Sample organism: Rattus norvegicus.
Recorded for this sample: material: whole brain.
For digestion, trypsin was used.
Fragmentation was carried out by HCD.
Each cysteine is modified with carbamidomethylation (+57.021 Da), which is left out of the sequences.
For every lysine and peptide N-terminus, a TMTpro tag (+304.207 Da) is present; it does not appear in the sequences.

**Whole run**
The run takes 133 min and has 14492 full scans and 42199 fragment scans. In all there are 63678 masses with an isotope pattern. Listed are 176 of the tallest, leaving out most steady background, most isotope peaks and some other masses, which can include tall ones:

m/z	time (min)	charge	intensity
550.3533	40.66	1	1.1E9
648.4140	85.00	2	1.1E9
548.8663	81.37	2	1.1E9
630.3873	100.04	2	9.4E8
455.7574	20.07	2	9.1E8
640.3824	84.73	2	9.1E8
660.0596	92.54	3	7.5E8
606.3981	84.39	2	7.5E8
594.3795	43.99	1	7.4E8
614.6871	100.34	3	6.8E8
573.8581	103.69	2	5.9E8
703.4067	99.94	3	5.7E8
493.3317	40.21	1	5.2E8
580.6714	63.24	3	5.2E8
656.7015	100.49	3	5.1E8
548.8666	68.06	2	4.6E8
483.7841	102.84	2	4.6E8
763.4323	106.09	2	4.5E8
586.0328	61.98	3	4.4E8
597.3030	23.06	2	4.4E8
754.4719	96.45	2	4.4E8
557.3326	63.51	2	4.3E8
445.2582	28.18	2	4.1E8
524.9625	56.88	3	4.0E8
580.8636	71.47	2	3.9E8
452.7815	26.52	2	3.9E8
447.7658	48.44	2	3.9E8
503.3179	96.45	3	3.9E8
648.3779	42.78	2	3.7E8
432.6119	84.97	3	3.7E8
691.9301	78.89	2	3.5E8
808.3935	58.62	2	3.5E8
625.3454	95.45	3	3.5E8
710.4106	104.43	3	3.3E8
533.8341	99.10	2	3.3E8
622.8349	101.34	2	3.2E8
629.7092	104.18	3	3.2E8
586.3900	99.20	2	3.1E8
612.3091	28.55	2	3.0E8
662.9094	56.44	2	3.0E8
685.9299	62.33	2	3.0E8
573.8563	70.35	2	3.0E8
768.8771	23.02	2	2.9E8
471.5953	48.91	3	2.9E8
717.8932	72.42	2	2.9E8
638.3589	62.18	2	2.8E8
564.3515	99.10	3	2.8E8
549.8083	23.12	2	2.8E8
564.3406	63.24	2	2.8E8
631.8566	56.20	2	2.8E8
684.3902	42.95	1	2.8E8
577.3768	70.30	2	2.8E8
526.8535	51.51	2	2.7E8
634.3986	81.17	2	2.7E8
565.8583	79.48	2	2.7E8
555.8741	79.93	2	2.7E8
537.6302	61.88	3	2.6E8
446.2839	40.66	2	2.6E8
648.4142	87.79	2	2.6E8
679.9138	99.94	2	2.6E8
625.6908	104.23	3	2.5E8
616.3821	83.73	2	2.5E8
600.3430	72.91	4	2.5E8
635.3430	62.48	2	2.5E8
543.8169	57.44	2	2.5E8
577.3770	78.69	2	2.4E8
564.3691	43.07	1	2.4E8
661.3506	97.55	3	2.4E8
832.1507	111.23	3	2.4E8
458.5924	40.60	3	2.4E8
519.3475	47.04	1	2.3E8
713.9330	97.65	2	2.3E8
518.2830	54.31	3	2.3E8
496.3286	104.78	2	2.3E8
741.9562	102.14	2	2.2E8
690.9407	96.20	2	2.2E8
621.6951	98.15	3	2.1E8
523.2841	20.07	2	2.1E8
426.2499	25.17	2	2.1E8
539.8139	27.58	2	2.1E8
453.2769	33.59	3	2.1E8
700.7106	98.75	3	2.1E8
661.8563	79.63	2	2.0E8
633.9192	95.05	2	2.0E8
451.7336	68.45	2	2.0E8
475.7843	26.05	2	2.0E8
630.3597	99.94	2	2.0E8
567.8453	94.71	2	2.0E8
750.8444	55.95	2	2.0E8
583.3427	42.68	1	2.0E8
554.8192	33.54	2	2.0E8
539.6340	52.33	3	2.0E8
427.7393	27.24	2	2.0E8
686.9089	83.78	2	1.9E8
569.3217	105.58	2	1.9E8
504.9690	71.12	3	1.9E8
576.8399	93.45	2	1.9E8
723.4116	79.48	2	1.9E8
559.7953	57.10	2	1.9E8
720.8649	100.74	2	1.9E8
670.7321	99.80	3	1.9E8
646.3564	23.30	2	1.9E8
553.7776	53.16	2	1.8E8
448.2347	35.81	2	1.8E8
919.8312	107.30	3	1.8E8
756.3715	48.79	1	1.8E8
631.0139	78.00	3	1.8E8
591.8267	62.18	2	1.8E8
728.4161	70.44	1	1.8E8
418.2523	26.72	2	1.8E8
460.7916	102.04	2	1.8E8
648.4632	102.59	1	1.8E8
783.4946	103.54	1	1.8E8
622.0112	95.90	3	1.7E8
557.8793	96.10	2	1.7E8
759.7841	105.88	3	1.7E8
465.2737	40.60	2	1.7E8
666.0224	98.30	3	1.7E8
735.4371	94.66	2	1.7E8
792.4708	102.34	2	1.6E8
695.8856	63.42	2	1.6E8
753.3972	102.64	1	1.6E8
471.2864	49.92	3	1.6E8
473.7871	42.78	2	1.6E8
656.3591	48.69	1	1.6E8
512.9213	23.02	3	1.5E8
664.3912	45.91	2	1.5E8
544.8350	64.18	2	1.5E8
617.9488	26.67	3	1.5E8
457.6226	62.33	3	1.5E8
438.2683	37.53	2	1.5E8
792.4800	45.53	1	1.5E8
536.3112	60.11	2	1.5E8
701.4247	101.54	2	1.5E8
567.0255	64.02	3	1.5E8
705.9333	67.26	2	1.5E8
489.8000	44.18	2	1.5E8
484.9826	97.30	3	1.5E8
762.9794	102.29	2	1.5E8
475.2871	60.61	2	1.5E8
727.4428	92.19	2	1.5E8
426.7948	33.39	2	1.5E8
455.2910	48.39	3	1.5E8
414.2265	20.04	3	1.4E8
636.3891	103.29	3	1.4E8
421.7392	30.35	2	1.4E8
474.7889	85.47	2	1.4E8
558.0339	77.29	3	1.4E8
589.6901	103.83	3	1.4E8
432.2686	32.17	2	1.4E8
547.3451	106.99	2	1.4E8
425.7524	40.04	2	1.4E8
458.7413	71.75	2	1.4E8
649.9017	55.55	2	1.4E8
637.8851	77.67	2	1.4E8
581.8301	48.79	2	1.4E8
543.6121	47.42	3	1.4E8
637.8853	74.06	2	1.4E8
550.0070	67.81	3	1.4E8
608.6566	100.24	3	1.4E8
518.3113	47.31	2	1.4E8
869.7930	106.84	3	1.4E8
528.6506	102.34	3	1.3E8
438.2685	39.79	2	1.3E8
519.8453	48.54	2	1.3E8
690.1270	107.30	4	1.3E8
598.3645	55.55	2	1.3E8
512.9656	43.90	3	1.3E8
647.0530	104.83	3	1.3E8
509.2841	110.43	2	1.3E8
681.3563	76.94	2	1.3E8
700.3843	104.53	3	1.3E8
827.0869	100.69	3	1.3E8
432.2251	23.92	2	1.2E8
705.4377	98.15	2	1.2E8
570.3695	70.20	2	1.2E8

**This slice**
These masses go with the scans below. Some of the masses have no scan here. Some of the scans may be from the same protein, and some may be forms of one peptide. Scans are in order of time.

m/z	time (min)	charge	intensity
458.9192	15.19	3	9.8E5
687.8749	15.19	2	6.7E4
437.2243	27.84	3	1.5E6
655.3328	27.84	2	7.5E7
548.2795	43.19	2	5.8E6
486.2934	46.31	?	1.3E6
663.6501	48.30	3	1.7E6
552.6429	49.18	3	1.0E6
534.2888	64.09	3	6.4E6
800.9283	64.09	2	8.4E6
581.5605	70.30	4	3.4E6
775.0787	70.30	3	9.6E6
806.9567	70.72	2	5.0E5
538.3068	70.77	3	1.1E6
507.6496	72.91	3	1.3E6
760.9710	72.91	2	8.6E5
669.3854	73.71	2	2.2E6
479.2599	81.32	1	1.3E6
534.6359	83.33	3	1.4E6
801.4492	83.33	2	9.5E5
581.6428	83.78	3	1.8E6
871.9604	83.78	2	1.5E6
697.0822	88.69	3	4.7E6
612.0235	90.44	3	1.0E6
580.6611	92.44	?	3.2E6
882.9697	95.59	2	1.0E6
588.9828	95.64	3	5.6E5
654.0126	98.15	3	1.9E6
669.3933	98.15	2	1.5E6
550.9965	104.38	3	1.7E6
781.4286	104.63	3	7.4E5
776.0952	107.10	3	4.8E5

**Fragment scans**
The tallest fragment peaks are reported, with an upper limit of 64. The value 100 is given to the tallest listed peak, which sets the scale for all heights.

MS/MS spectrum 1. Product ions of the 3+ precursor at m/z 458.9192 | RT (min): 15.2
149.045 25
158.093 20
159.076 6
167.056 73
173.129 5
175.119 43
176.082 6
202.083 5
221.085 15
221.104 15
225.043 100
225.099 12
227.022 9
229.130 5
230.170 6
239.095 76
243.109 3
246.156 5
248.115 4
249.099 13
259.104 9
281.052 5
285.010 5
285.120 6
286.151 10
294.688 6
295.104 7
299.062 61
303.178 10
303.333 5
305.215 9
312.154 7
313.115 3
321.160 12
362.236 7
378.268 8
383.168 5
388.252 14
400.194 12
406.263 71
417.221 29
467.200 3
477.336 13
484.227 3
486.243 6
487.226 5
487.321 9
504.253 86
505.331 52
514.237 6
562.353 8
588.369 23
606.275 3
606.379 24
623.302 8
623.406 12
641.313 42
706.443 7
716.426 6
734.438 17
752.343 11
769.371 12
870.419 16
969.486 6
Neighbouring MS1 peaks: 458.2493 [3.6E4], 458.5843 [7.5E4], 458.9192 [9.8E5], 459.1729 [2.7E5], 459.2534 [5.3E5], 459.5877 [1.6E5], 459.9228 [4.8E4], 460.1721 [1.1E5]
Putative peptide: TVTQHSNGAR (confidence 99%)
From: Neurexin-2 (Nrxn2, Q63374)
Matched peaks: 504.253 -> y_5, 406.263 -> b_1, 505.331 -> b_2, 175.119 -> y_1, 641.313 -> y_6, 417.221 -> y_4, 606.379 -> b_3, 588.369 -> b_3-H2O, 158.093 -> y_1-NH3, 734.438 -> b_4, 870.419 -> y_8, 477.336 -> a_2, 321.160 -> y_6++, 225.099 -> int. HS, 769.371 -> y_7, 400.194 -> y_4-NH3, 752.343 -> y_7-NH3, 286.151 -> y_3-NH3, 303.178 -> y_3, 487.321 -> b_2-H2O, 305.215 -> intact tag, 259.104 -> int. SNG, 378.268 -> a_1, 623.302 -> y_6-H2O, 312.154 -> y_6-H2O++, 706.443 -> a_4, 969.486 -> y_9, 486.243 -> y_5-H2O, 716.426 -> b_4-H2O, 487.226 -> y_5-NH3, 202.083 -> int. SN, 229.130 -> y_2-NH3, 246.156 -> y_2, 243.109 -> int. NGA, 467.200 -> int. QHSN

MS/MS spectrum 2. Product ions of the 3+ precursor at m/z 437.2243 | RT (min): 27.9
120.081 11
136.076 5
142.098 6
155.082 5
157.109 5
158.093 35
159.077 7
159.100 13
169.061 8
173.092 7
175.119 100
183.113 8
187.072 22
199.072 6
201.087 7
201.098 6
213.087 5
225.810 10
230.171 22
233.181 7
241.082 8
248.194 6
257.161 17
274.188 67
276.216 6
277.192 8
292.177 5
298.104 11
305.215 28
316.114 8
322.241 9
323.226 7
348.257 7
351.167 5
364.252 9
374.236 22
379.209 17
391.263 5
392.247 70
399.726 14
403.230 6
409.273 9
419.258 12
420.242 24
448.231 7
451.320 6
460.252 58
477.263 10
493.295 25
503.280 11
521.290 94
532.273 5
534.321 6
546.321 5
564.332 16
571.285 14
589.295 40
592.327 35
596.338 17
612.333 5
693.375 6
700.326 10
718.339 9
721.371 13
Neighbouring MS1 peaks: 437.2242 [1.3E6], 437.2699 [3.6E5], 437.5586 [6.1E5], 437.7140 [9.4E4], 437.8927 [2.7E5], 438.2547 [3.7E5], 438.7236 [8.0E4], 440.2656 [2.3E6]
Putative peptide: SEAEEGEVR (confidence 99%)
From: Band 4.1-like protein 1 (Epb41l1, Q9WTP0)
Matched peaks: 175.119 -> y_1, 521.290 -> b_2, 392.247 -> b_1, 274.188 -> y_2, 460.252 -> y_4, 589.295 -> y_5, 158.093 -> y_1-NH3, 592.327 -> b_3, 305.215 -> intact tag, 493.295 -> a_2, 187.072 -> int. EG, 257.161 -> y_2-NH3, 564.332 -> a_3, 571.285 -> y_5-H2O, 721.371 -> b_4, 503.280 -> b_2-H2O, 298.104 -> int. EEG-H2O, 700.326 -> y_6-H2O, 364.252 -> a_1, 718.339 -> y_6, 169.061 -> int. EG-H2O, 316.114 -> int. EEG, 173.092 -> int. EA-CO, 201.087 -> int. EA, 159.077 -> int. EG-CO, 693.375 -> a_4, 403.230 -> y_3, 157.109 -> y_1-H2O

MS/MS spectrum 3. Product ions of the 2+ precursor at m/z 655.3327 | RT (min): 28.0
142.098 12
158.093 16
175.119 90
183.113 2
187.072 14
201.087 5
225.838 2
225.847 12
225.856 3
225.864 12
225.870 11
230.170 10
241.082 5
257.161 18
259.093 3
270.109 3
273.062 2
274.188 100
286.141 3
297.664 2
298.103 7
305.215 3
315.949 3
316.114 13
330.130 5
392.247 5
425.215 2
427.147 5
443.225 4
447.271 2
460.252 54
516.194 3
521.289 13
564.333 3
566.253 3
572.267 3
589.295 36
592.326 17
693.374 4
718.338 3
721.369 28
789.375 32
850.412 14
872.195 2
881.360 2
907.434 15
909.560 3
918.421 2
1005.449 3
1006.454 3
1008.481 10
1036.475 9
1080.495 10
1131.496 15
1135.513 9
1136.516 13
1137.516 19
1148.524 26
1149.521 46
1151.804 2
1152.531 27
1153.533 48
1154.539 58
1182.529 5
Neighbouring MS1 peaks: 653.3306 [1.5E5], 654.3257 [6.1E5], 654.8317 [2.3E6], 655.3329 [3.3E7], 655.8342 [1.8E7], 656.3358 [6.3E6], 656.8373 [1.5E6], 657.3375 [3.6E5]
Same neutral mass as scan 2, at another charge and at about the same time. Shared peaks include scan 2's b_2, b_3, b_4, y_1, y_2, y_4, y_5 and y_6.
Putative peptide: SEAEEGEVR (confidence 99%)
From: Band 4.1-like protein 1 (Epb41l1, Q9WTP0)
Matched peaks: 274.188 -> y_2, 175.119 -> y_1, 460.252 -> y_4, 589.295 -> y_5, 789.375 -> y_7, 721.369 -> b_4, 257.161 -> y_2-NH3, 592.326 -> b_3, 158.093 -> y_1-NH3, 907.434 -> b_6, 850.412 -> b_5, 187.072 -> int. EG, 521.289 -> b_2, 316.114 -> int. EEG, 1008.481 -> a_7, 1036.475 -> b_7, 298.103 -> int. EEG-H2O, 241.082 -> int. EE-H2O, 201.087 -> int. EA, 392.247 -> b_1, 330.130 -> int. EAE, 443.225 -> y_4-NH3, 693.374 -> a_4, 305.215 -> intact tag, 572.267 -> y_5-NH3, 564.333 -> a_3, 718.338 -> y_6, 286.141 -> int. GEV, 259.093 -> int. EE, 918.421 -> y_8

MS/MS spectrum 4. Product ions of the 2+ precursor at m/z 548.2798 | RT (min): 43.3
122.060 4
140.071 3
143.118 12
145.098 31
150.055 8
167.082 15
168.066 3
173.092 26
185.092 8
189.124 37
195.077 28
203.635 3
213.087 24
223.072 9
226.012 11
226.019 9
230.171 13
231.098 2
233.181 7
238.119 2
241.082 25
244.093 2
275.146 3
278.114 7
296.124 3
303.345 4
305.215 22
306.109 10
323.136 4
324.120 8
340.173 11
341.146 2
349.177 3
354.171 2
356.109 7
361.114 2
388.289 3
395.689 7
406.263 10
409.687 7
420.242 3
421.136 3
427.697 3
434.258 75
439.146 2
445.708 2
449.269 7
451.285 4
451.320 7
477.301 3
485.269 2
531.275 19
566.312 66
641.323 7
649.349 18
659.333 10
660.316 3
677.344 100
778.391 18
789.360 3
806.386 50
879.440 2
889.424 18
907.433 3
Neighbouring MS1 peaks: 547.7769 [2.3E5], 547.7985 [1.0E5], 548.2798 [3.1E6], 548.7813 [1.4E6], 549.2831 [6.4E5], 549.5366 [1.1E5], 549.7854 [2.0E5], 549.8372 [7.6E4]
Putative peptide: unassigned

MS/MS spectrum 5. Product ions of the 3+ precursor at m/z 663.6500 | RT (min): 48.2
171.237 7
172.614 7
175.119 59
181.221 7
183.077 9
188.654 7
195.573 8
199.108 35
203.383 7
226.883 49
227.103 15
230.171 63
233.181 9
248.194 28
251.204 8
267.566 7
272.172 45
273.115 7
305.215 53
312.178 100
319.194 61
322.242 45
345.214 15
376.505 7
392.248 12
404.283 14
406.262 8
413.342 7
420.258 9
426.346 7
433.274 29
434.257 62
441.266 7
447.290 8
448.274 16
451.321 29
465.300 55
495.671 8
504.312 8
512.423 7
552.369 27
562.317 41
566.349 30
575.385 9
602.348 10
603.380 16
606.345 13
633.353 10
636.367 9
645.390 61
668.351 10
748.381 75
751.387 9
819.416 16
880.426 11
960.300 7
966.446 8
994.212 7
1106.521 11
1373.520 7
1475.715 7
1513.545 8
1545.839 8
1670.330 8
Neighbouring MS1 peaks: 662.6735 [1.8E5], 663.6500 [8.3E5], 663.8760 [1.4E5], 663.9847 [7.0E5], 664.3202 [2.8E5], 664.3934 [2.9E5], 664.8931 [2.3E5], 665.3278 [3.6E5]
Putative peptide: EQADAPEEM[Oxidation]LQDHR (confidence 99%)
From: Receptor-type tyrosine-protein phosphatase N2 (Ptprn2, Q63475)
Matched peaks: 312.178 -> y_2, 748.381 -> b_4, 434.257 -> b_1, 175.119 -> y_1, 305.215 -> intact tag, 562.317 -> b_2, 819.416 -> b_5, 880.426 -> y_7-CH4SO, 1106.521 -> y_9-CH4SO, 668.351 -> y_5, 633.353 -> b_3, 751.387 -> y_6-CH4SO, 406.262 -> a_1

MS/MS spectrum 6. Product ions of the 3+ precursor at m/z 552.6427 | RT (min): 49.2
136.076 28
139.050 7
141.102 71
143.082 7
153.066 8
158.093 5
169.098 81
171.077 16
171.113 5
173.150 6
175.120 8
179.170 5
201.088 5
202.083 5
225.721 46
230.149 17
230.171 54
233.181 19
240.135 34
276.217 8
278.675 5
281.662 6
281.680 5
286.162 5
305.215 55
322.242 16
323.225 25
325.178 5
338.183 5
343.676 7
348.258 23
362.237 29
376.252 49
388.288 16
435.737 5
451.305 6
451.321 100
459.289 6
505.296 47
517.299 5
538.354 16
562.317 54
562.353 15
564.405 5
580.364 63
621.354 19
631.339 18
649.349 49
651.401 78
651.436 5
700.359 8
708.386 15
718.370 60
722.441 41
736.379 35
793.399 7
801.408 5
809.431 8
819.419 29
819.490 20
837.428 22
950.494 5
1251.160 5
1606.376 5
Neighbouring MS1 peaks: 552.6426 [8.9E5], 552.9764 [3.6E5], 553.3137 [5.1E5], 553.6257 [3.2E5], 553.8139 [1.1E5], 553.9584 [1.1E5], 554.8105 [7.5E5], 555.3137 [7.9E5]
Putative peptide: AEGSSTPAAEK (confidence 99%)
From: Sperm specific antigen 2 (Predicted) (Itprid2, A6HML6)
Matched peaks: 451.321 -> y_1, 169.098 -> int. PA, 651.401 -> y_3, 141.102 -> int. PA-CO, 580.364 -> y_2, 718.370 -> b_5-H2O, 305.215 -> intact tag, 562.317 -> b_3, 649.349 -> b_4, 376.252 -> b_1, 505.296 -> b_2, 722.441 -> y_4, 736.379 -> b_5, 240.135 -> int. PAA, 819.419 -> b_6-H2O, 348.258 -> a_1, 837.428 -> b_6, 819.490 -> y_5, 621.354 -> a_4, 631.339 -> b_4-H2O, 708.386 -> a_5, 562.353 -> y_2-H2O, 809.431 -> a_6, 143.082 -> int. AA, 201.088 -> int. AE, 281.680 -> y_2-H2O++

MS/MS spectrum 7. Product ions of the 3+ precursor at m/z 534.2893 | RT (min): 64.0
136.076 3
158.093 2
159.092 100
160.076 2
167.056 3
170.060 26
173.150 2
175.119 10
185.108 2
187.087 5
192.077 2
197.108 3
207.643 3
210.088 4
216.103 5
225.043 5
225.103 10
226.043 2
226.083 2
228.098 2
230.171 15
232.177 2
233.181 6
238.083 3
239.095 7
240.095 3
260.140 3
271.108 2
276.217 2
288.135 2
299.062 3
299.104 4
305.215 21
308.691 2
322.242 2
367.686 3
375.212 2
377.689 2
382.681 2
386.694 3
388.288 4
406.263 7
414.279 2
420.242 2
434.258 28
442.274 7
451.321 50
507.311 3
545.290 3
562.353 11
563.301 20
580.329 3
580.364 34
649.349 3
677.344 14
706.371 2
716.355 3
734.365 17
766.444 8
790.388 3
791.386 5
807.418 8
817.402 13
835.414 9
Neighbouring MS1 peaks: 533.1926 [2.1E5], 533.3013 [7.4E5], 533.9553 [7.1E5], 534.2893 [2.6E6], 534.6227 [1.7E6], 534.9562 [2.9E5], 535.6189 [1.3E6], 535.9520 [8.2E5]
Putative peptide: EENGTWEK (confidence 99%)
From: Protein SEC13 homolog (Sec13, Q5XFW8)
Matched peaks: 159.092 -> W immonium, 451.321 -> y_1, 580.364 -> y_2, 434.258 -> b_1, 305.215 -> intact tag, 563.301 -> b_2, 734.365 -> b_4, 677.344 -> b_3, 817.402 -> b_5-H2O, 562.353 -> y_2-H2O, 835.414 -> b_5, 766.444 -> y_3, 807.418 -> a_5, 406.263 -> a_1, 649.349 -> a_3, 545.290 -> b_2-H2O, 716.355 -> b_4-H2O, 260.140 -> int. TW-CO, 706.371 -> a_4, 375.212 -> y_3-NH3++, 288.135 -> int. TW

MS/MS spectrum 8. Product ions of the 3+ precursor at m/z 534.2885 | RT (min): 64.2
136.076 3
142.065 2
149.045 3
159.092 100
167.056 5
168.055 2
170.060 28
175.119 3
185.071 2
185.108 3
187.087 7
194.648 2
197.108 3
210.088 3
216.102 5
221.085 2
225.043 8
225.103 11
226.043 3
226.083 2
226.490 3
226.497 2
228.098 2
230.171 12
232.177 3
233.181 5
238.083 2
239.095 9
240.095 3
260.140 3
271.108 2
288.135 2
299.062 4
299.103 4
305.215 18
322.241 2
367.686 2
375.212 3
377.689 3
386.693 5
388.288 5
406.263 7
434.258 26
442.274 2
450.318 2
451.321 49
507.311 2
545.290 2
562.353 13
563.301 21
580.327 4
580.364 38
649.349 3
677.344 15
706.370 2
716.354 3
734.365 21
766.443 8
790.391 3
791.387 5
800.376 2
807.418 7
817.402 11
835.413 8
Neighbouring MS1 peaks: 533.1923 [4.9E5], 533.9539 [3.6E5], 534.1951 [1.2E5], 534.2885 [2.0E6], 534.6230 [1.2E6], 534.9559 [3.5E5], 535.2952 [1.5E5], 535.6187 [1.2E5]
The same precursor as scan 7 and at about the same time. Recurring here: scan 7's b_1, b_2, b_3, b_4, b_5, y_1, y_2 and y_3.
Putative peptide: EENGTWEK (confidence 99%)
From: Protein SEC13 homolog (Sec13, Q5XFW8)
Matched peaks: 159.092 -> W immonium, 451.321 -> y_1, 580.364 -> y_2, 434.258 -> b_1, 734.365 -> b_4, 563.301 -> b_2, 305.215 -> intact tag, 677.344 -> b_3, 562.353 -> y_2-H2O, 817.402 -> b_5-H2O, 835.413 -> b_5, 766.443 -> y_3, 807.418 -> a_5, 406.263 -> a_1, 375.212 -> y_3-NH3++, 649.349 -> a_3, 260.140 -> int. TW-CO, 716.354 -> b_4-H2O, 288.135 -> int. TW, 706.370 -> a_4, 545.290 -> b_2-H2O

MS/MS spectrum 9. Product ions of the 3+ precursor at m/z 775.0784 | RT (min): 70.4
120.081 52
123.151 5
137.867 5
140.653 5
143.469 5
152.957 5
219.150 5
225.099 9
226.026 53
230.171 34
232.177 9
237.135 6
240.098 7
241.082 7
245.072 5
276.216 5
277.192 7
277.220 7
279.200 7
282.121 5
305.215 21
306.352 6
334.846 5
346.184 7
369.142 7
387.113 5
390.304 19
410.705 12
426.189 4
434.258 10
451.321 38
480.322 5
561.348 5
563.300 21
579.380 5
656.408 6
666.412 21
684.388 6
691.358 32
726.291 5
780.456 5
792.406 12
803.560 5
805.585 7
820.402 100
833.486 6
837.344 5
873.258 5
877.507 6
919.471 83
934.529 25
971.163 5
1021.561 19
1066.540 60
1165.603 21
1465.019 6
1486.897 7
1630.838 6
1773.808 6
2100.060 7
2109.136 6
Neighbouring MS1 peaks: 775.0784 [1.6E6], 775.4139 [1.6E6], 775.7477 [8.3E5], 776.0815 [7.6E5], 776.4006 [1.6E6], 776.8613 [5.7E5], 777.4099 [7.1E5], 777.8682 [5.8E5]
Putative peptide: EEQEVFVHSGPNSQK (confidence 99%)
From: A-kinase anchor protein 12 (Akap12, Q5QD51)
Matched peaks: 820.402 -> b_4, 919.471 -> b_5, 1066.540 -> b_6, 120.081 -> F immonium, 451.321 -> y_1, 691.358 -> b_3, 934.529 -> y_6, 563.300 -> b_2, 305.215 -> intact tag, 666.412 -> y_3, 1165.603 -> b_7, 1021.561 -> y_7, 792.406 -> a_4, 434.258 -> b_1, 225.099 -> int. HS, 237.135 -> int. VH, 877.507 -> y_5, 282.121 -> int. HSG, 780.456 -> y_4, 579.380 -> y_2

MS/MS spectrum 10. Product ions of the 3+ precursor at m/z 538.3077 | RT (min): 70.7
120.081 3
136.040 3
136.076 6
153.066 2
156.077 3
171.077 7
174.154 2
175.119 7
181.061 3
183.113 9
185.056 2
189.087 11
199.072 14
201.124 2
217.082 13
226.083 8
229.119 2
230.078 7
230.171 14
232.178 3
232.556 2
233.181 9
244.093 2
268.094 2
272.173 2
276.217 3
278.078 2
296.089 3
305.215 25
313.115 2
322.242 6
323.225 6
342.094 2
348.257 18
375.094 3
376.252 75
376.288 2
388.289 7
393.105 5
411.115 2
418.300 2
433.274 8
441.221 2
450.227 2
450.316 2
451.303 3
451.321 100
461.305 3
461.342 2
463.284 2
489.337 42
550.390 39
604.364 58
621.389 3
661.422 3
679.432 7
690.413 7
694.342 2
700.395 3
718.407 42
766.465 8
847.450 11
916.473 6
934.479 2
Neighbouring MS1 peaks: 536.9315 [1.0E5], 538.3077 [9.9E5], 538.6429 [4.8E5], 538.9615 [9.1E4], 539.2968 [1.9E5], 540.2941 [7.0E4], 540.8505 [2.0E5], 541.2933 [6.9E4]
Putative peptide: ALDNESEVK (confidence 99%)
From: Contactin-4 (Cntn4, Q62845)
Matched peaks: 451.321 -> y_1, 376.252 -> b_1, 604.364 -> b_3, 489.337 -> b_2, 718.407 -> b_4, 550.390 -> y_2, 305.215 -> intact tag, 348.257 -> a_1, 199.072 -> int. ES-H2O, 217.082 -> int. ES, 847.450 -> b_5, 189.087 -> int. ES-CO, 766.465 -> y_4, 226.083 -> int. NE-H2O, 679.432 -> y_3, 230.078 -> int. DN, 690.413 -> a_4, 916.473 -> b_6-H2O, 700.395 -> b_4-H2O, 661.422 -> y_3-H2O, 461.342 -> a_2, 229.119 -> int. LD, 244.093 -> int. NE, 201.124 -> int. LD-CO, 934.479 -> b_6

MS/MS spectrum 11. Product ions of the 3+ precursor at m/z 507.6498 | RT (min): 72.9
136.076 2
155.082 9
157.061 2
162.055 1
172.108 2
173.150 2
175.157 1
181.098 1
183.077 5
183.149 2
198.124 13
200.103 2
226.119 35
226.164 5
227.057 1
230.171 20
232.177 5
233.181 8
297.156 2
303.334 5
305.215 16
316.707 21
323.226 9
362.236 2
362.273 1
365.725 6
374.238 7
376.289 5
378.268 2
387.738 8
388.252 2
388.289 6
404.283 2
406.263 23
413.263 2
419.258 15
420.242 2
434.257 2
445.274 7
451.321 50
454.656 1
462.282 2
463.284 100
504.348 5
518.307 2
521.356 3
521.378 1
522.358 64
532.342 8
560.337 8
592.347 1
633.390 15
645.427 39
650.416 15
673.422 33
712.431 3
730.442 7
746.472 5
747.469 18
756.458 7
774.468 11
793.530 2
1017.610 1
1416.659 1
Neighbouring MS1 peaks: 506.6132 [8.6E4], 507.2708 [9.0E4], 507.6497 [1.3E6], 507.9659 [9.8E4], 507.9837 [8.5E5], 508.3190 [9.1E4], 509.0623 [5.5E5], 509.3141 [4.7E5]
Putative peptide: TGPITPQAK (confidence 99%)
From: Treacher Collins Franceschetti syndrome 1, homolog (Predicted), isoform CRA_a (Tcof1_predicted, A6IXE0)
Matched peaks: 463.284 -> b_2, 522.358 -> y_2, 451.321 -> y_1, 645.427 -> a_4, 226.119 -> int. PQ, 673.422 -> b_4, 406.263 -> b_1, 747.469 -> y_4, 305.215 -> intact tag, 650.416 -> y_3, 633.390 -> y_3-NH3, 198.124 -> int. PQ-CO, 774.468 -> b_5, 155.082 -> int. GP, 532.342 -> a_3, 560.337 -> b_3, 374.238 -> y_4++, 756.458 -> b_5-H2O, 445.274 -> b_2-H2O, 730.442 -> y_4-NH3, 365.725 -> y_4-NH3++, 226.164 -> y_1++, 504.348 -> y_2-H2O, 746.472 -> a_5, 297.156 -> int. PQA, 378.268 -> a_1, 200.103 -> int. QA, 172.108 -> int. QA-CO

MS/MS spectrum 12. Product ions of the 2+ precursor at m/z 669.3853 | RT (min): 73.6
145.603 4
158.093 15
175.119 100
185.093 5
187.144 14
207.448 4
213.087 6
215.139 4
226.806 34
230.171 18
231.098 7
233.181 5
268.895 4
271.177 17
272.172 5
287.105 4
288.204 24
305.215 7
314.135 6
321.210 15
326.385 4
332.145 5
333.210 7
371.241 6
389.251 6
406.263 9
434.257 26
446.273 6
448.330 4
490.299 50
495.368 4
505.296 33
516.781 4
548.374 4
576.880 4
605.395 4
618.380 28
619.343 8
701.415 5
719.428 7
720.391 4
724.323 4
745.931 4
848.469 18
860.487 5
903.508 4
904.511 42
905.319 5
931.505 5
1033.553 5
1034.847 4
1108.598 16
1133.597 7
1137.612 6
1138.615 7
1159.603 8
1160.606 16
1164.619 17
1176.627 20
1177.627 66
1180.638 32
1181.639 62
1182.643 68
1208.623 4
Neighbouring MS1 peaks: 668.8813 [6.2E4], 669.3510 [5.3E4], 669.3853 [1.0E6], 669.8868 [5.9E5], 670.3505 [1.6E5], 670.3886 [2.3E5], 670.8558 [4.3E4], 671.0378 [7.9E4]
Putative peptide: EALTETTLR (confidence 99%)
From: Protein phosphatase 1 regulatory subunit (Ppp1r12c, A0A0G2K4R1)
Matched peaks: 175.119 -> y_1, 490.299 -> y_4, 904.511 -> y_8, 505.296 -> b_2, 618.380 -> b_3, 434.257 -> b_1, 288.204 -> y_2, 848.469 -> b_5, 271.177 -> y_2-NH3, 158.093 -> y_1-NH3, 187.144 -> int. LT-CO, 406.263 -> a_1, 619.343 -> y_5, 719.428 -> b_4, 231.098 -> int. TE, 305.215 -> intact tag, 314.135 -> int. TET-H2O, 371.241 -> y_3-H2O, 389.251 -> y_3, 213.087 -> int. TE-H2O, 332.145 -> int. TET, 931.505 -> b_6-H2O, 701.415 -> b_4-H2O, 215.139 -> int. LT, 720.391 -> y_6

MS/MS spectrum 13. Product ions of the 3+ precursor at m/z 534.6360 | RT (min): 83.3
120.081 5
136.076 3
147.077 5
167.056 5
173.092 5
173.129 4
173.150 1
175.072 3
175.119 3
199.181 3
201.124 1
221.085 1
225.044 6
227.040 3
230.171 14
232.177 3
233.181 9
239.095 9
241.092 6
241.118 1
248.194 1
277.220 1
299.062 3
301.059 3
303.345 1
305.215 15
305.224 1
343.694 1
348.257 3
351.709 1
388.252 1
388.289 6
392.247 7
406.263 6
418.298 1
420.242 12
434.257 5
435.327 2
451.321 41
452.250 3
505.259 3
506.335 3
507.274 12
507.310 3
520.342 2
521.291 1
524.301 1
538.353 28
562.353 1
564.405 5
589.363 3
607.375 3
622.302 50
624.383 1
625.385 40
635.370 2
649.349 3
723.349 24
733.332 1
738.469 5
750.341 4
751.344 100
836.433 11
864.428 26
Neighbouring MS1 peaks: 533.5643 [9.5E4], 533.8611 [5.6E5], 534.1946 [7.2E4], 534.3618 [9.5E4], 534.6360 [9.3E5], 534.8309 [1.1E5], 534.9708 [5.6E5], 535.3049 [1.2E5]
Putative peptide: SDDELLSSK (confidence 99%)
From: Neuron navigator 1 (Nav1, D4A5I4)
Matched peaks: 751.344 -> b_4, 622.302 -> b_3, 451.321 -> y_1, 625.385 -> y_3, 538.353 -> y_2, 864.428 -> b_5, 723.349 -> a_4, 305.215 -> intact tag, 507.274 -> b_2, 836.433 -> a_5, 392.247 -> b_1, 147.077 -> int. SS-CO, 738.469 -> y_4, 173.129 -> int. LS-CO, 175.072 -> int. SS, 607.375 -> y_3-H2O, 520.342 -> y_2-H2O, 733.332 -> b_4-H2O, 201.124 -> int. LS

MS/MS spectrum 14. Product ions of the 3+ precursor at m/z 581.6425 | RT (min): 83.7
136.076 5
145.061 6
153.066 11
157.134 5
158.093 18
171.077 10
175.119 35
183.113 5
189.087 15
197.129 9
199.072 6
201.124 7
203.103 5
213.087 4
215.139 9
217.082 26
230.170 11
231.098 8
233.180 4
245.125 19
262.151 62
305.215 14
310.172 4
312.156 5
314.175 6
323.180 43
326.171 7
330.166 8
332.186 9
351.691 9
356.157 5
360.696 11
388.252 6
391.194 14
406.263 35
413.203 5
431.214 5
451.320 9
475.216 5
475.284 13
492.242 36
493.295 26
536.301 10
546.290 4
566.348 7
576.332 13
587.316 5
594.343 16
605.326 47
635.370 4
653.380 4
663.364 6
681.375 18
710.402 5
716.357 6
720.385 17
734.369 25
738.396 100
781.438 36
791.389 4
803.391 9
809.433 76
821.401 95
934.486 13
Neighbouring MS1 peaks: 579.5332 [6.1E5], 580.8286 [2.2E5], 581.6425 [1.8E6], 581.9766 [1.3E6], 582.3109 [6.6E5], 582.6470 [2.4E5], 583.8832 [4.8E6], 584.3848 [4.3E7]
Putative peptide: TSTSGAISELTESR (confidence 99%)
From: Sperm antigen with calponin homology and coiled-coil domains 1 (Specc1, A0A0G2K5D7)
Matched peaks: 738.396 -> b_5, 821.401 -> y_7, 809.433 -> b_6, 262.151 -> y_2, 605.326 -> y_5, 781.438 -> a_6, 492.242 -> y_4, 406.263 -> b_1, 175.119 -> y_1, 217.082 -> int. SE, 493.295 -> b_2, 734.369 -> y_6, 245.125 -> y_2-NH3, 158.093 -> y_1-NH3, 681.375 -> b_4, 720.385 -> b_5-H2O, 594.343 -> b_3, 189.087 -> int. ST, 305.215 -> intact tag, 391.194 -> y_3, 576.332 -> b_3-H2O, 475.284 -> b_2-H2O, 934.486 -> y_8, 171.077 -> int. ST-H2O, 803.391 -> y_7-H2O, 197.129 -> int. LT-H2O, 215.139 -> int. LT, 330.166 -> int. ISE, 231.098 -> int. TE, 201.124 -> int. IS, 566.348 -> a_3, 145.061 -> int. SG, 716.357 -> y_6-H2O, 199.072 -> int. SE-H2O, 663.364 -> b_4-H2O, 312.156 -> int. ISE-H2O, 710.402 -> a_5, 475.216 -> y_4-NH3, 203.103 -> int. TE-CO, 183.113 -> int. IS-H2O, 431.214 -> int. SELT, 587.316 -> y_5-H2O, 213.087 -> int. TE-H2O, 653.380 -> a_4

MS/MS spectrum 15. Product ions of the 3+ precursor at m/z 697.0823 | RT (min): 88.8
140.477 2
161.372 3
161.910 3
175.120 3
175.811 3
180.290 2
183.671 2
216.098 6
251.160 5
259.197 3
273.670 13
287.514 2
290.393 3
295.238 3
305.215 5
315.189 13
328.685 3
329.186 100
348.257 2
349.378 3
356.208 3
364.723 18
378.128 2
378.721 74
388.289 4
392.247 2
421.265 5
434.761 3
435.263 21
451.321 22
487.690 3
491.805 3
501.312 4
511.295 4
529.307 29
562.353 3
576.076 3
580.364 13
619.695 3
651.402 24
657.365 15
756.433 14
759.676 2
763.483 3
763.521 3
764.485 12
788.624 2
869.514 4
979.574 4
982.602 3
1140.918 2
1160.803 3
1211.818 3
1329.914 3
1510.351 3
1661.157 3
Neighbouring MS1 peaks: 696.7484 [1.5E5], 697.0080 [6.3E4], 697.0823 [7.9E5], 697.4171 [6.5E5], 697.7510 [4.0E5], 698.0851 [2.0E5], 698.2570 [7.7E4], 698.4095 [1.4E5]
Putative peptide: SHQVLLQSQLAEK (confidence 99%)
From: General vesicular transport factor p115 (Uso1, P41542)
Matched peaks: 329.186 -> b_3++, 378.721 -> b_4++, 529.307 -> b_2, 651.402 -> y_3, 451.321 -> y_1, 435.263 -> b_5++, 657.365 -> b_3, 756.433 -> b_4, 580.364 -> y_2, 764.485 -> y_4, 216.098 -> int. QS, 305.215 -> intact tag, 869.514 -> b_5, 501.312 -> a_2, 979.574 -> y_6, 511.295 -> b_2-H2O, 562.353 -> y_2-H2O, 491.805 -> b_6++, 982.602 -> b_6, 392.247 -> b_1

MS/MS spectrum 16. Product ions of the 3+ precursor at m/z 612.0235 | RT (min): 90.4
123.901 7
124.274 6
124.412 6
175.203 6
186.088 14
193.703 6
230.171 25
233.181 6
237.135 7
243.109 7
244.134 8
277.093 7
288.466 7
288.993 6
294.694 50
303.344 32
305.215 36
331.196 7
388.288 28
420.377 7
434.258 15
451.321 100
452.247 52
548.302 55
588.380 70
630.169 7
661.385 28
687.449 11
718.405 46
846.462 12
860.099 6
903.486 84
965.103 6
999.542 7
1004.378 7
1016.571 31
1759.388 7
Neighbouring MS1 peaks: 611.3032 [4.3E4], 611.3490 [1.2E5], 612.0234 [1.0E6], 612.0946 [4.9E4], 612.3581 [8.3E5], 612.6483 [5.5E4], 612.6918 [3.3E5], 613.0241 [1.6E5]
Putative peptide: ENLGQGIMVHK (confidence 99%)
From: Epoxide hydrolase 1 (Ephx1, P07687)
Matched peaks: 451.321 -> y_1, 903.486 -> b_6, 588.380 -> y_2, 548.302 -> b_2, 294.694 -> y_2++, 718.405 -> b_4, 305.215 -> intact tag, 1016.571 -> b_7, 661.385 -> b_3, 434.258 -> b_1, 186.088 -> int. GQ, 846.462 -> b_5, 687.449 -> y_3, 243.109 -> int. GQG, 237.135 -> int. VH, 999.542 -> b_7-NH3

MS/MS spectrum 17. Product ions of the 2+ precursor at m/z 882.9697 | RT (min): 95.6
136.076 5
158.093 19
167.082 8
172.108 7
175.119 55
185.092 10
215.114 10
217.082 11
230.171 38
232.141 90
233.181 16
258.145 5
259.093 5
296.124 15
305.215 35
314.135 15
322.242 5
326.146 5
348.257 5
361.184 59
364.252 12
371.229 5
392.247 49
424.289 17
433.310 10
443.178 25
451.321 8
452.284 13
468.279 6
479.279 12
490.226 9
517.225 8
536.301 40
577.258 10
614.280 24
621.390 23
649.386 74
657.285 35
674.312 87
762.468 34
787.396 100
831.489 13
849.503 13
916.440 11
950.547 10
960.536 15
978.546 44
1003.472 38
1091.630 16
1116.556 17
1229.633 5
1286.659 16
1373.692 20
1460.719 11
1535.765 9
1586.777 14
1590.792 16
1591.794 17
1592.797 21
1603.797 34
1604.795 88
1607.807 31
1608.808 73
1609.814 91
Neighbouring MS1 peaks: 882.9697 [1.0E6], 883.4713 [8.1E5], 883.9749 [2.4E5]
Putative peptide: SSGLISELPSEEGR (confidence 99%)
From: Capping protein regulator and myosin 1 linker 1 (Carmil1, A0A8I6A2B1)
Matched peaks: 787.396 -> y_7, 232.141 -> y_2, 674.312 -> y_6, 649.386 -> b_4, 361.184 -> y_3, 175.119 -> y_1, 392.247 -> b_1, 978.546 -> b_7, 536.301 -> b_3, 1003.472 -> y_9, 305.215 -> intact tag, 657.285 -> y_6-NH3, 762.468 -> b_5, 443.178 -> int. PSEE, 621.390 -> a_4, 1373.692 -> y_13, 158.093 -> y_1-NH3, 1116.556 -> y_10, 1091.630 -> b_8, 1286.659 -> y_12, 314.135 -> int. PSE, 960.536 -> b_7-H2O, 296.124 -> int. PSE-H2O, 849.503 -> b_6, 831.489 -> b_6-H2O, 479.279 -> b_2, 364.252 -> a_1, 217.082 -> int. SE, 916.440 -> y_8, 215.114 -> y_2-NH3, 577.258 -> y_5, 950.547 -> a_7, 185.092 -> int. PS, 490.226 -> y_4, 167.082 -> int. PS-H2O, 371.229 -> int. SGLI, 1229.633 -> y_11, 258.145 -> int. SGL, 259.093 -> int. EE

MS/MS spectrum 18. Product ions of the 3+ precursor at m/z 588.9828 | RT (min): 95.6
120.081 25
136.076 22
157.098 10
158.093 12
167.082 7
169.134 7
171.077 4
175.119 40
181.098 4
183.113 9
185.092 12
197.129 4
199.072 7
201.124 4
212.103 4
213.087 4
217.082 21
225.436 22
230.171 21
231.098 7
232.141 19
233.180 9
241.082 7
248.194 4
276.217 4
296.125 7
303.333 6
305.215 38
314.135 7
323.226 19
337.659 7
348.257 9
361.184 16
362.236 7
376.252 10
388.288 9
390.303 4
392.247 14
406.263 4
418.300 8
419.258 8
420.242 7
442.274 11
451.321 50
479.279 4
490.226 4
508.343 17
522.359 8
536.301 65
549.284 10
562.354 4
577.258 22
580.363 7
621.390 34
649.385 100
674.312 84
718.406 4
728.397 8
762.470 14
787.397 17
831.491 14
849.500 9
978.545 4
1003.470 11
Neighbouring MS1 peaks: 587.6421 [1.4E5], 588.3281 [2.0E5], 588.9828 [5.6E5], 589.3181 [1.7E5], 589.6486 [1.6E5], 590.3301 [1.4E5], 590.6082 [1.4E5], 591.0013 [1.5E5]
Same neutral mass as scan 17, in a different charge state and at about the same time. Shared peaks include that scan's y_1, y_2, y_3, y_4, y_5, y_6, y_7 and y_9.
Putative peptide: SSGLISELPSEEGR (confidence 99%)
From: Capping protein regulator and myosin 1 linker 1 (Carmil1, A0A8I6A2B1)
Matched peaks: 649.385 -> b_4, 674.312 -> y_6, 536.301 -> b_3, 175.119 -> y_1, 305.215 -> intact tag, 621.390 -> a_4, 577.258 -> y_5, 217.082 -> int. SE, 232.141 -> y_2, 787.397 -> y_7, 361.184 -> y_3, 392.247 -> b_1, 762.470 -> b_5, 831.491 -> b_6-H2O, 158.093 -> y_1-NH3, 185.092 -> int. PS, 1003.470 -> y_9, 157.098 -> int. PS-CO, 183.113 -> int. IS-H2O, 849.500 -> b_6, 296.125 -> int. PSE-H2O, 199.072 -> int. SE-H2O, 337.659 -> y_6++, 314.135 -> int. PSE, 167.082 -> int. PS-H2O, 490.226 -> y_4, 978.545 -> b_7, 201.124 -> int. IS, 181.098 -> y_3++, 479.279 -> b_2

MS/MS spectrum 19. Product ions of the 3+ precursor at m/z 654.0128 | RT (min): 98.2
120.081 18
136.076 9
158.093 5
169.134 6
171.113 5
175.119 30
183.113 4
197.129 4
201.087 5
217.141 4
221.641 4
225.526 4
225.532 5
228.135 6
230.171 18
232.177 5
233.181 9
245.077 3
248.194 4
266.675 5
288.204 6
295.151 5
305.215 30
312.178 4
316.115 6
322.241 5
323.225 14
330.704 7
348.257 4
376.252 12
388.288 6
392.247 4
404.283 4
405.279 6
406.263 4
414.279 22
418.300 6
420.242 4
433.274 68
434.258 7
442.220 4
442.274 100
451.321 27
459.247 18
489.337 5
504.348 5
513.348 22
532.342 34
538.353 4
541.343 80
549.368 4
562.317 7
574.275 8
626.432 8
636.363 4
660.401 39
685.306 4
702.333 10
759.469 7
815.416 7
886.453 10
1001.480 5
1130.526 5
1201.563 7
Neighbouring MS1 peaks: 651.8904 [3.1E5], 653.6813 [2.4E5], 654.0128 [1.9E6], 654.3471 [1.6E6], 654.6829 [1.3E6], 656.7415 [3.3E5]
Putative peptide: QVQVAEDALQDFHR (confidence 99%)
From: E2F transcription factor 1 (Necab3, D3ZKY0)
Matched peaks: 433.274 -> b_1, 660.401 -> b_3, 532.342 -> b_2, 175.119 -> y_1, 305.215 -> intact tag, 459.247 -> y_3, 120.081 -> F immonium, 886.453 -> y_7, 702.333 -> y_5, 574.275 -> y_4, 815.416 -> y_6, 1201.563 -> y_10, 759.469 -> b_4, 405.279 -> a_1, 316.115 -> int. AED, 158.093 -> y_1-NH3, 1130.526 -> y_9, 504.348 -> a_2, 295.151 -> y_2-NH3, 1001.480 -> y_8, 685.306 -> y_5-NH3, 312.178 -> y_2, 442.220 -> y_3-NH3

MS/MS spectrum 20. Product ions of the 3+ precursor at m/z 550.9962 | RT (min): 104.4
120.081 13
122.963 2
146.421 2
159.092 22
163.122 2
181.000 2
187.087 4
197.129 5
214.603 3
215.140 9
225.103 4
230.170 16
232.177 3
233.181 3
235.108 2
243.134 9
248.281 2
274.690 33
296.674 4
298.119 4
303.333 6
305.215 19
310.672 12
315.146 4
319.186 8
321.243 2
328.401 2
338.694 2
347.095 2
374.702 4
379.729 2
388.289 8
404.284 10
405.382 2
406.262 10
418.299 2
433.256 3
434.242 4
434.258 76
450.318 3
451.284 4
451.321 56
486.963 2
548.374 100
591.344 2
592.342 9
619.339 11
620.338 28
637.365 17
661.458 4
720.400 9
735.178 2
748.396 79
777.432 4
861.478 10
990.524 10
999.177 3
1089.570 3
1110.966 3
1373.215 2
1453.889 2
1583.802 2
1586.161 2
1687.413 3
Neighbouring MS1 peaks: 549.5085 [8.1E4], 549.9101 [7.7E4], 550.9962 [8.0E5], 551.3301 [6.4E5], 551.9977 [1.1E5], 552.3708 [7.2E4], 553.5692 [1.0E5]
Putative peptide: EWQLELPK (confidence 99%)
From: Transient receptor potential cation channel subfamily M member 3 (Trpm3, A0A8I6ALW5)
Matched peaks: 548.374 -> y_2, 748.396 -> b_3, 434.258 -> b_1, 451.321 -> y_1, 274.690 -> y_2++, 620.338 -> b_2, 159.092 -> W immonium, 305.215 -> intact tag, 861.478 -> b_4, 990.524 -> b_5, 406.262 -> a_1, 215.140 -> int. LE-CO, 720.400 -> a_3, 592.342 -> a_2, 243.134 -> int. LE, 661.458 -> y_3, 315.146 -> int. WQ

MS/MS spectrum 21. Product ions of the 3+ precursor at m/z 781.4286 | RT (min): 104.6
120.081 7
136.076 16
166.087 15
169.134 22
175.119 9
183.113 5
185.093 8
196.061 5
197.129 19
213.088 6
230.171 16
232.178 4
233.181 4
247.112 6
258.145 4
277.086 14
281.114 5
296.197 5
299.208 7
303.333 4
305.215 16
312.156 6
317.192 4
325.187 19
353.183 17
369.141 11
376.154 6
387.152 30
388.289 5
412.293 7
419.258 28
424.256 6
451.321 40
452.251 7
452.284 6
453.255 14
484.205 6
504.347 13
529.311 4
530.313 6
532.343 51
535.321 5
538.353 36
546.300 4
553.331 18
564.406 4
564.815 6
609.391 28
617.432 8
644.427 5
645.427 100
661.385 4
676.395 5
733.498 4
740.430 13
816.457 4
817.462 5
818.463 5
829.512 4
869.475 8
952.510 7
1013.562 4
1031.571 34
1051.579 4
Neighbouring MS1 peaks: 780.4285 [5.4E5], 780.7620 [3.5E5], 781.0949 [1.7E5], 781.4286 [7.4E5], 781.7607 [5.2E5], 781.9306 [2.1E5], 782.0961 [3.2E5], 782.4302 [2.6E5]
Putative peptide: NLLPSSDPVVM[Oxidation]EMASK (confidence 99%)
From: Serine/threonine-protein kinase mTOR (Mtor, P42346)
Matched peaks: 645.427 -> b_3, 532.343 -> b_2, 451.321 -> y_1, 538.353 -> y_2, 1031.571 -> b_7, 387.152 -> int. PSSD, 609.391 -> y_3, 419.258 -> b_1, 169.134 -> int. PV-CO, 197.129 -> int. PV, 305.215 -> intact tag, 277.086 -> int. M[Oxidation]E, 740.430 -> y_4, 504.347 -> a_2, 617.432 -> a_3, 185.093 -> int. PS, 869.475 -> y_5, 952.510 -> y_6-CH4SO, 213.088 -> int. DP, 247.112 -> int. VM[Oxidation], 376.154 -> int. VM[Oxidation]E, 484.205 -> int. PSSDP, 312.156 -> int. DPV, 296.197 -> y_3-H2O++, 1051.579 -> y_7-CH4SO, 829.512 -> b_5, 1013.562 -> b_7-H2O

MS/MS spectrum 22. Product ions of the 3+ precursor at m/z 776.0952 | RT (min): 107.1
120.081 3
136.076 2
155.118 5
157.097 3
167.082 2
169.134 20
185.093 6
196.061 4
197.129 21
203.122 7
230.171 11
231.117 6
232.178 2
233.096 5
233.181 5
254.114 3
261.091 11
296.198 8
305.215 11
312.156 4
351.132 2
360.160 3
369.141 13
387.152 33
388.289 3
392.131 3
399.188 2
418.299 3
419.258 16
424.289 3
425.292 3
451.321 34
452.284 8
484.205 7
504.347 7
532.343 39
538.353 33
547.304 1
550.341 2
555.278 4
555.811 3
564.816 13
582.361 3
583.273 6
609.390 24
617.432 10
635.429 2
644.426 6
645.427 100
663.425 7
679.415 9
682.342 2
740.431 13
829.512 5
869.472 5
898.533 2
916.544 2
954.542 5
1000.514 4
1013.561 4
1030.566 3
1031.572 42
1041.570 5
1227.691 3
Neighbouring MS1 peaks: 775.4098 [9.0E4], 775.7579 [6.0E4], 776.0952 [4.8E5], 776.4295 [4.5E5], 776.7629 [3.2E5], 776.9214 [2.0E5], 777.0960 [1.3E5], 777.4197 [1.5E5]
Compared with scan 21, this peptide measures about 16.00 Da lighter. The peaks in common include that scan's b_3, b_5, b_7, y_1, y_2, y_3, y_4 and y_5.
Putative peptide: NLLPSSDPVVMEMASK (confidence 99%)
From: Serine/threonine-protein kinase mTOR (Mtor, P42346)
Matched peaks: 645.427 -> b_3, 1031.572 -> b_7, 532.343 -> b_2, 451.321 -> y_1, 538.353 -> y_2, 387.152 -> int. PSSD, 609.390 -> y_3, 197.129 -> int. PV, 169.134 -> int. PV-CO, 419.258 -> b_1, 740.431 -> y_4, 305.215 -> intact tag, 261.091 -> int. ME, 617.432 -> a_3, 296.198 -> int. PVV, 504.347 -> a_2, 484.205 -> int. PSSDP, 203.122 -> int. VM-CO, 185.093 -> int. PS, 231.117 -> int. VM, 583.273 -> int. PSSDPV, 829.512 -> b_5, 869.472 -> y_5, 233.096 -> int. ME-CO, 1000.514 -> y_6, 312.156 -> int. DPV, 1013.561 -> b_7-H2O, 392.131 -> int. MEM, 1227.691 -> b_9, 360.160 -> int. VME, 157.097 -> int. PS-CO, 167.082 -> int. PS-H2O, 916.544 -> b_6, 399.188 -> int. SDPV, 898.533 -> b_6-H2O

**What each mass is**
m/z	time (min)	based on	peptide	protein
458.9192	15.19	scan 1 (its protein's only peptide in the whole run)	TVTQHSNGAR	Nrxn2 (rests on one peptide)
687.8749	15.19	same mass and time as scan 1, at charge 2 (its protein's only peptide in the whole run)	TVTQHSNGAR	Nrxn2 (rests on one peptide)
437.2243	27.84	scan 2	SEAEEGEVR	Epb41l1
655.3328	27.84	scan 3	SEAEEGEVR	Epb41l1
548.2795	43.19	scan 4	unknown	-
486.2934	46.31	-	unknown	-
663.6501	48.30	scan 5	EQADAPEEM[Oxidation]LQDHR	Ptprn2
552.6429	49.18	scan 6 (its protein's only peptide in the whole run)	AEGSSTPAAEK	Itprid2 (rests on one peptide)
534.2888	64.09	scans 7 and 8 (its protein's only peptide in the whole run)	EENGTWEK	Sec13 (rests on one peptide)
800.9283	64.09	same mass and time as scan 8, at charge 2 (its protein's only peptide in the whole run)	EENGTWEK	Sec13 (rests on one peptide)
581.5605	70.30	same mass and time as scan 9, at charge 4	EEQEVFVHSGPNSQK	Akap12
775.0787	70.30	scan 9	EEQEVFVHSGPNSQK	Akap12
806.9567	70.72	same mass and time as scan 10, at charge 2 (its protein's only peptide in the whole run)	ALDNESEVK	Cntn4 (rests on one peptide)
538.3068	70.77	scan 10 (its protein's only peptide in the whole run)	ALDNESEVK	Cntn4 (rests on one peptide)
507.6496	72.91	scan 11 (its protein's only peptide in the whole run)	TGPITPQAK	Treacher Collins Franceschetti syndrome 1, homolog (Predicted), isoform CRA_a (A6IXE0) (rests on one peptide)
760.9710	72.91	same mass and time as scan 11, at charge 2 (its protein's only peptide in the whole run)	TGPITPQAK	Treacher Collins Franceschetti syndrome 1, homolog (Predicted), isoform CRA_a (A6IXE0) (rests on one peptide)
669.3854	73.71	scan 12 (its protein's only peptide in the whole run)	EALTETTLR	Ppp1r12c (rests on one peptide)
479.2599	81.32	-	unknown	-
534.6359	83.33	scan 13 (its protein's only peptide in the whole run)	SDDELLSSK	Nav1 (rests on one peptide)
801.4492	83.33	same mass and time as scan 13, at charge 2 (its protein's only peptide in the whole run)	SDDELLSSK	Nav1 (rests on one peptide)
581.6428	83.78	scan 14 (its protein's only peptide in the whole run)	TSTSGAISELTESR	Specc1 (rests on one peptide)
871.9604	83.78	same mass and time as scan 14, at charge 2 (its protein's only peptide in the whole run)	TSTSGAISELTESR	Specc1 (rests on one peptide)
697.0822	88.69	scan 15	SHQVLLQSQLAEK	Uso1
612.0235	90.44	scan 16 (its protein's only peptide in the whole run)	ENLGQGIMVHK	Ephx1 (rests on one peptide)
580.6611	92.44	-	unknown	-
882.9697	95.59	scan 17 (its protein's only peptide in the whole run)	SSGLISELPSEEGR	Carmil1 (rests on one peptide)
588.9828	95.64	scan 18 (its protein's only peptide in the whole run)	SSGLISELPSEEGR	Carmil1 (rests on one peptide)
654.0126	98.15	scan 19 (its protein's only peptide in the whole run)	QVQVAEDALQDFHR	Necab3 (rests on one peptide)
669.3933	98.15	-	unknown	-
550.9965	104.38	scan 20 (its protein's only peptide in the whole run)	EWQLELPK	Trpm3 (rests on one peptide)
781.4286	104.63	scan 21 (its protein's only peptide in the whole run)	NLLPSSDPVVM[Oxidation]EMASK	Mtor (rests on one peptide)
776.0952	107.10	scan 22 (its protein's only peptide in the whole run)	NLLPSSDPVVMEMASK	Mtor (rests on one peptide)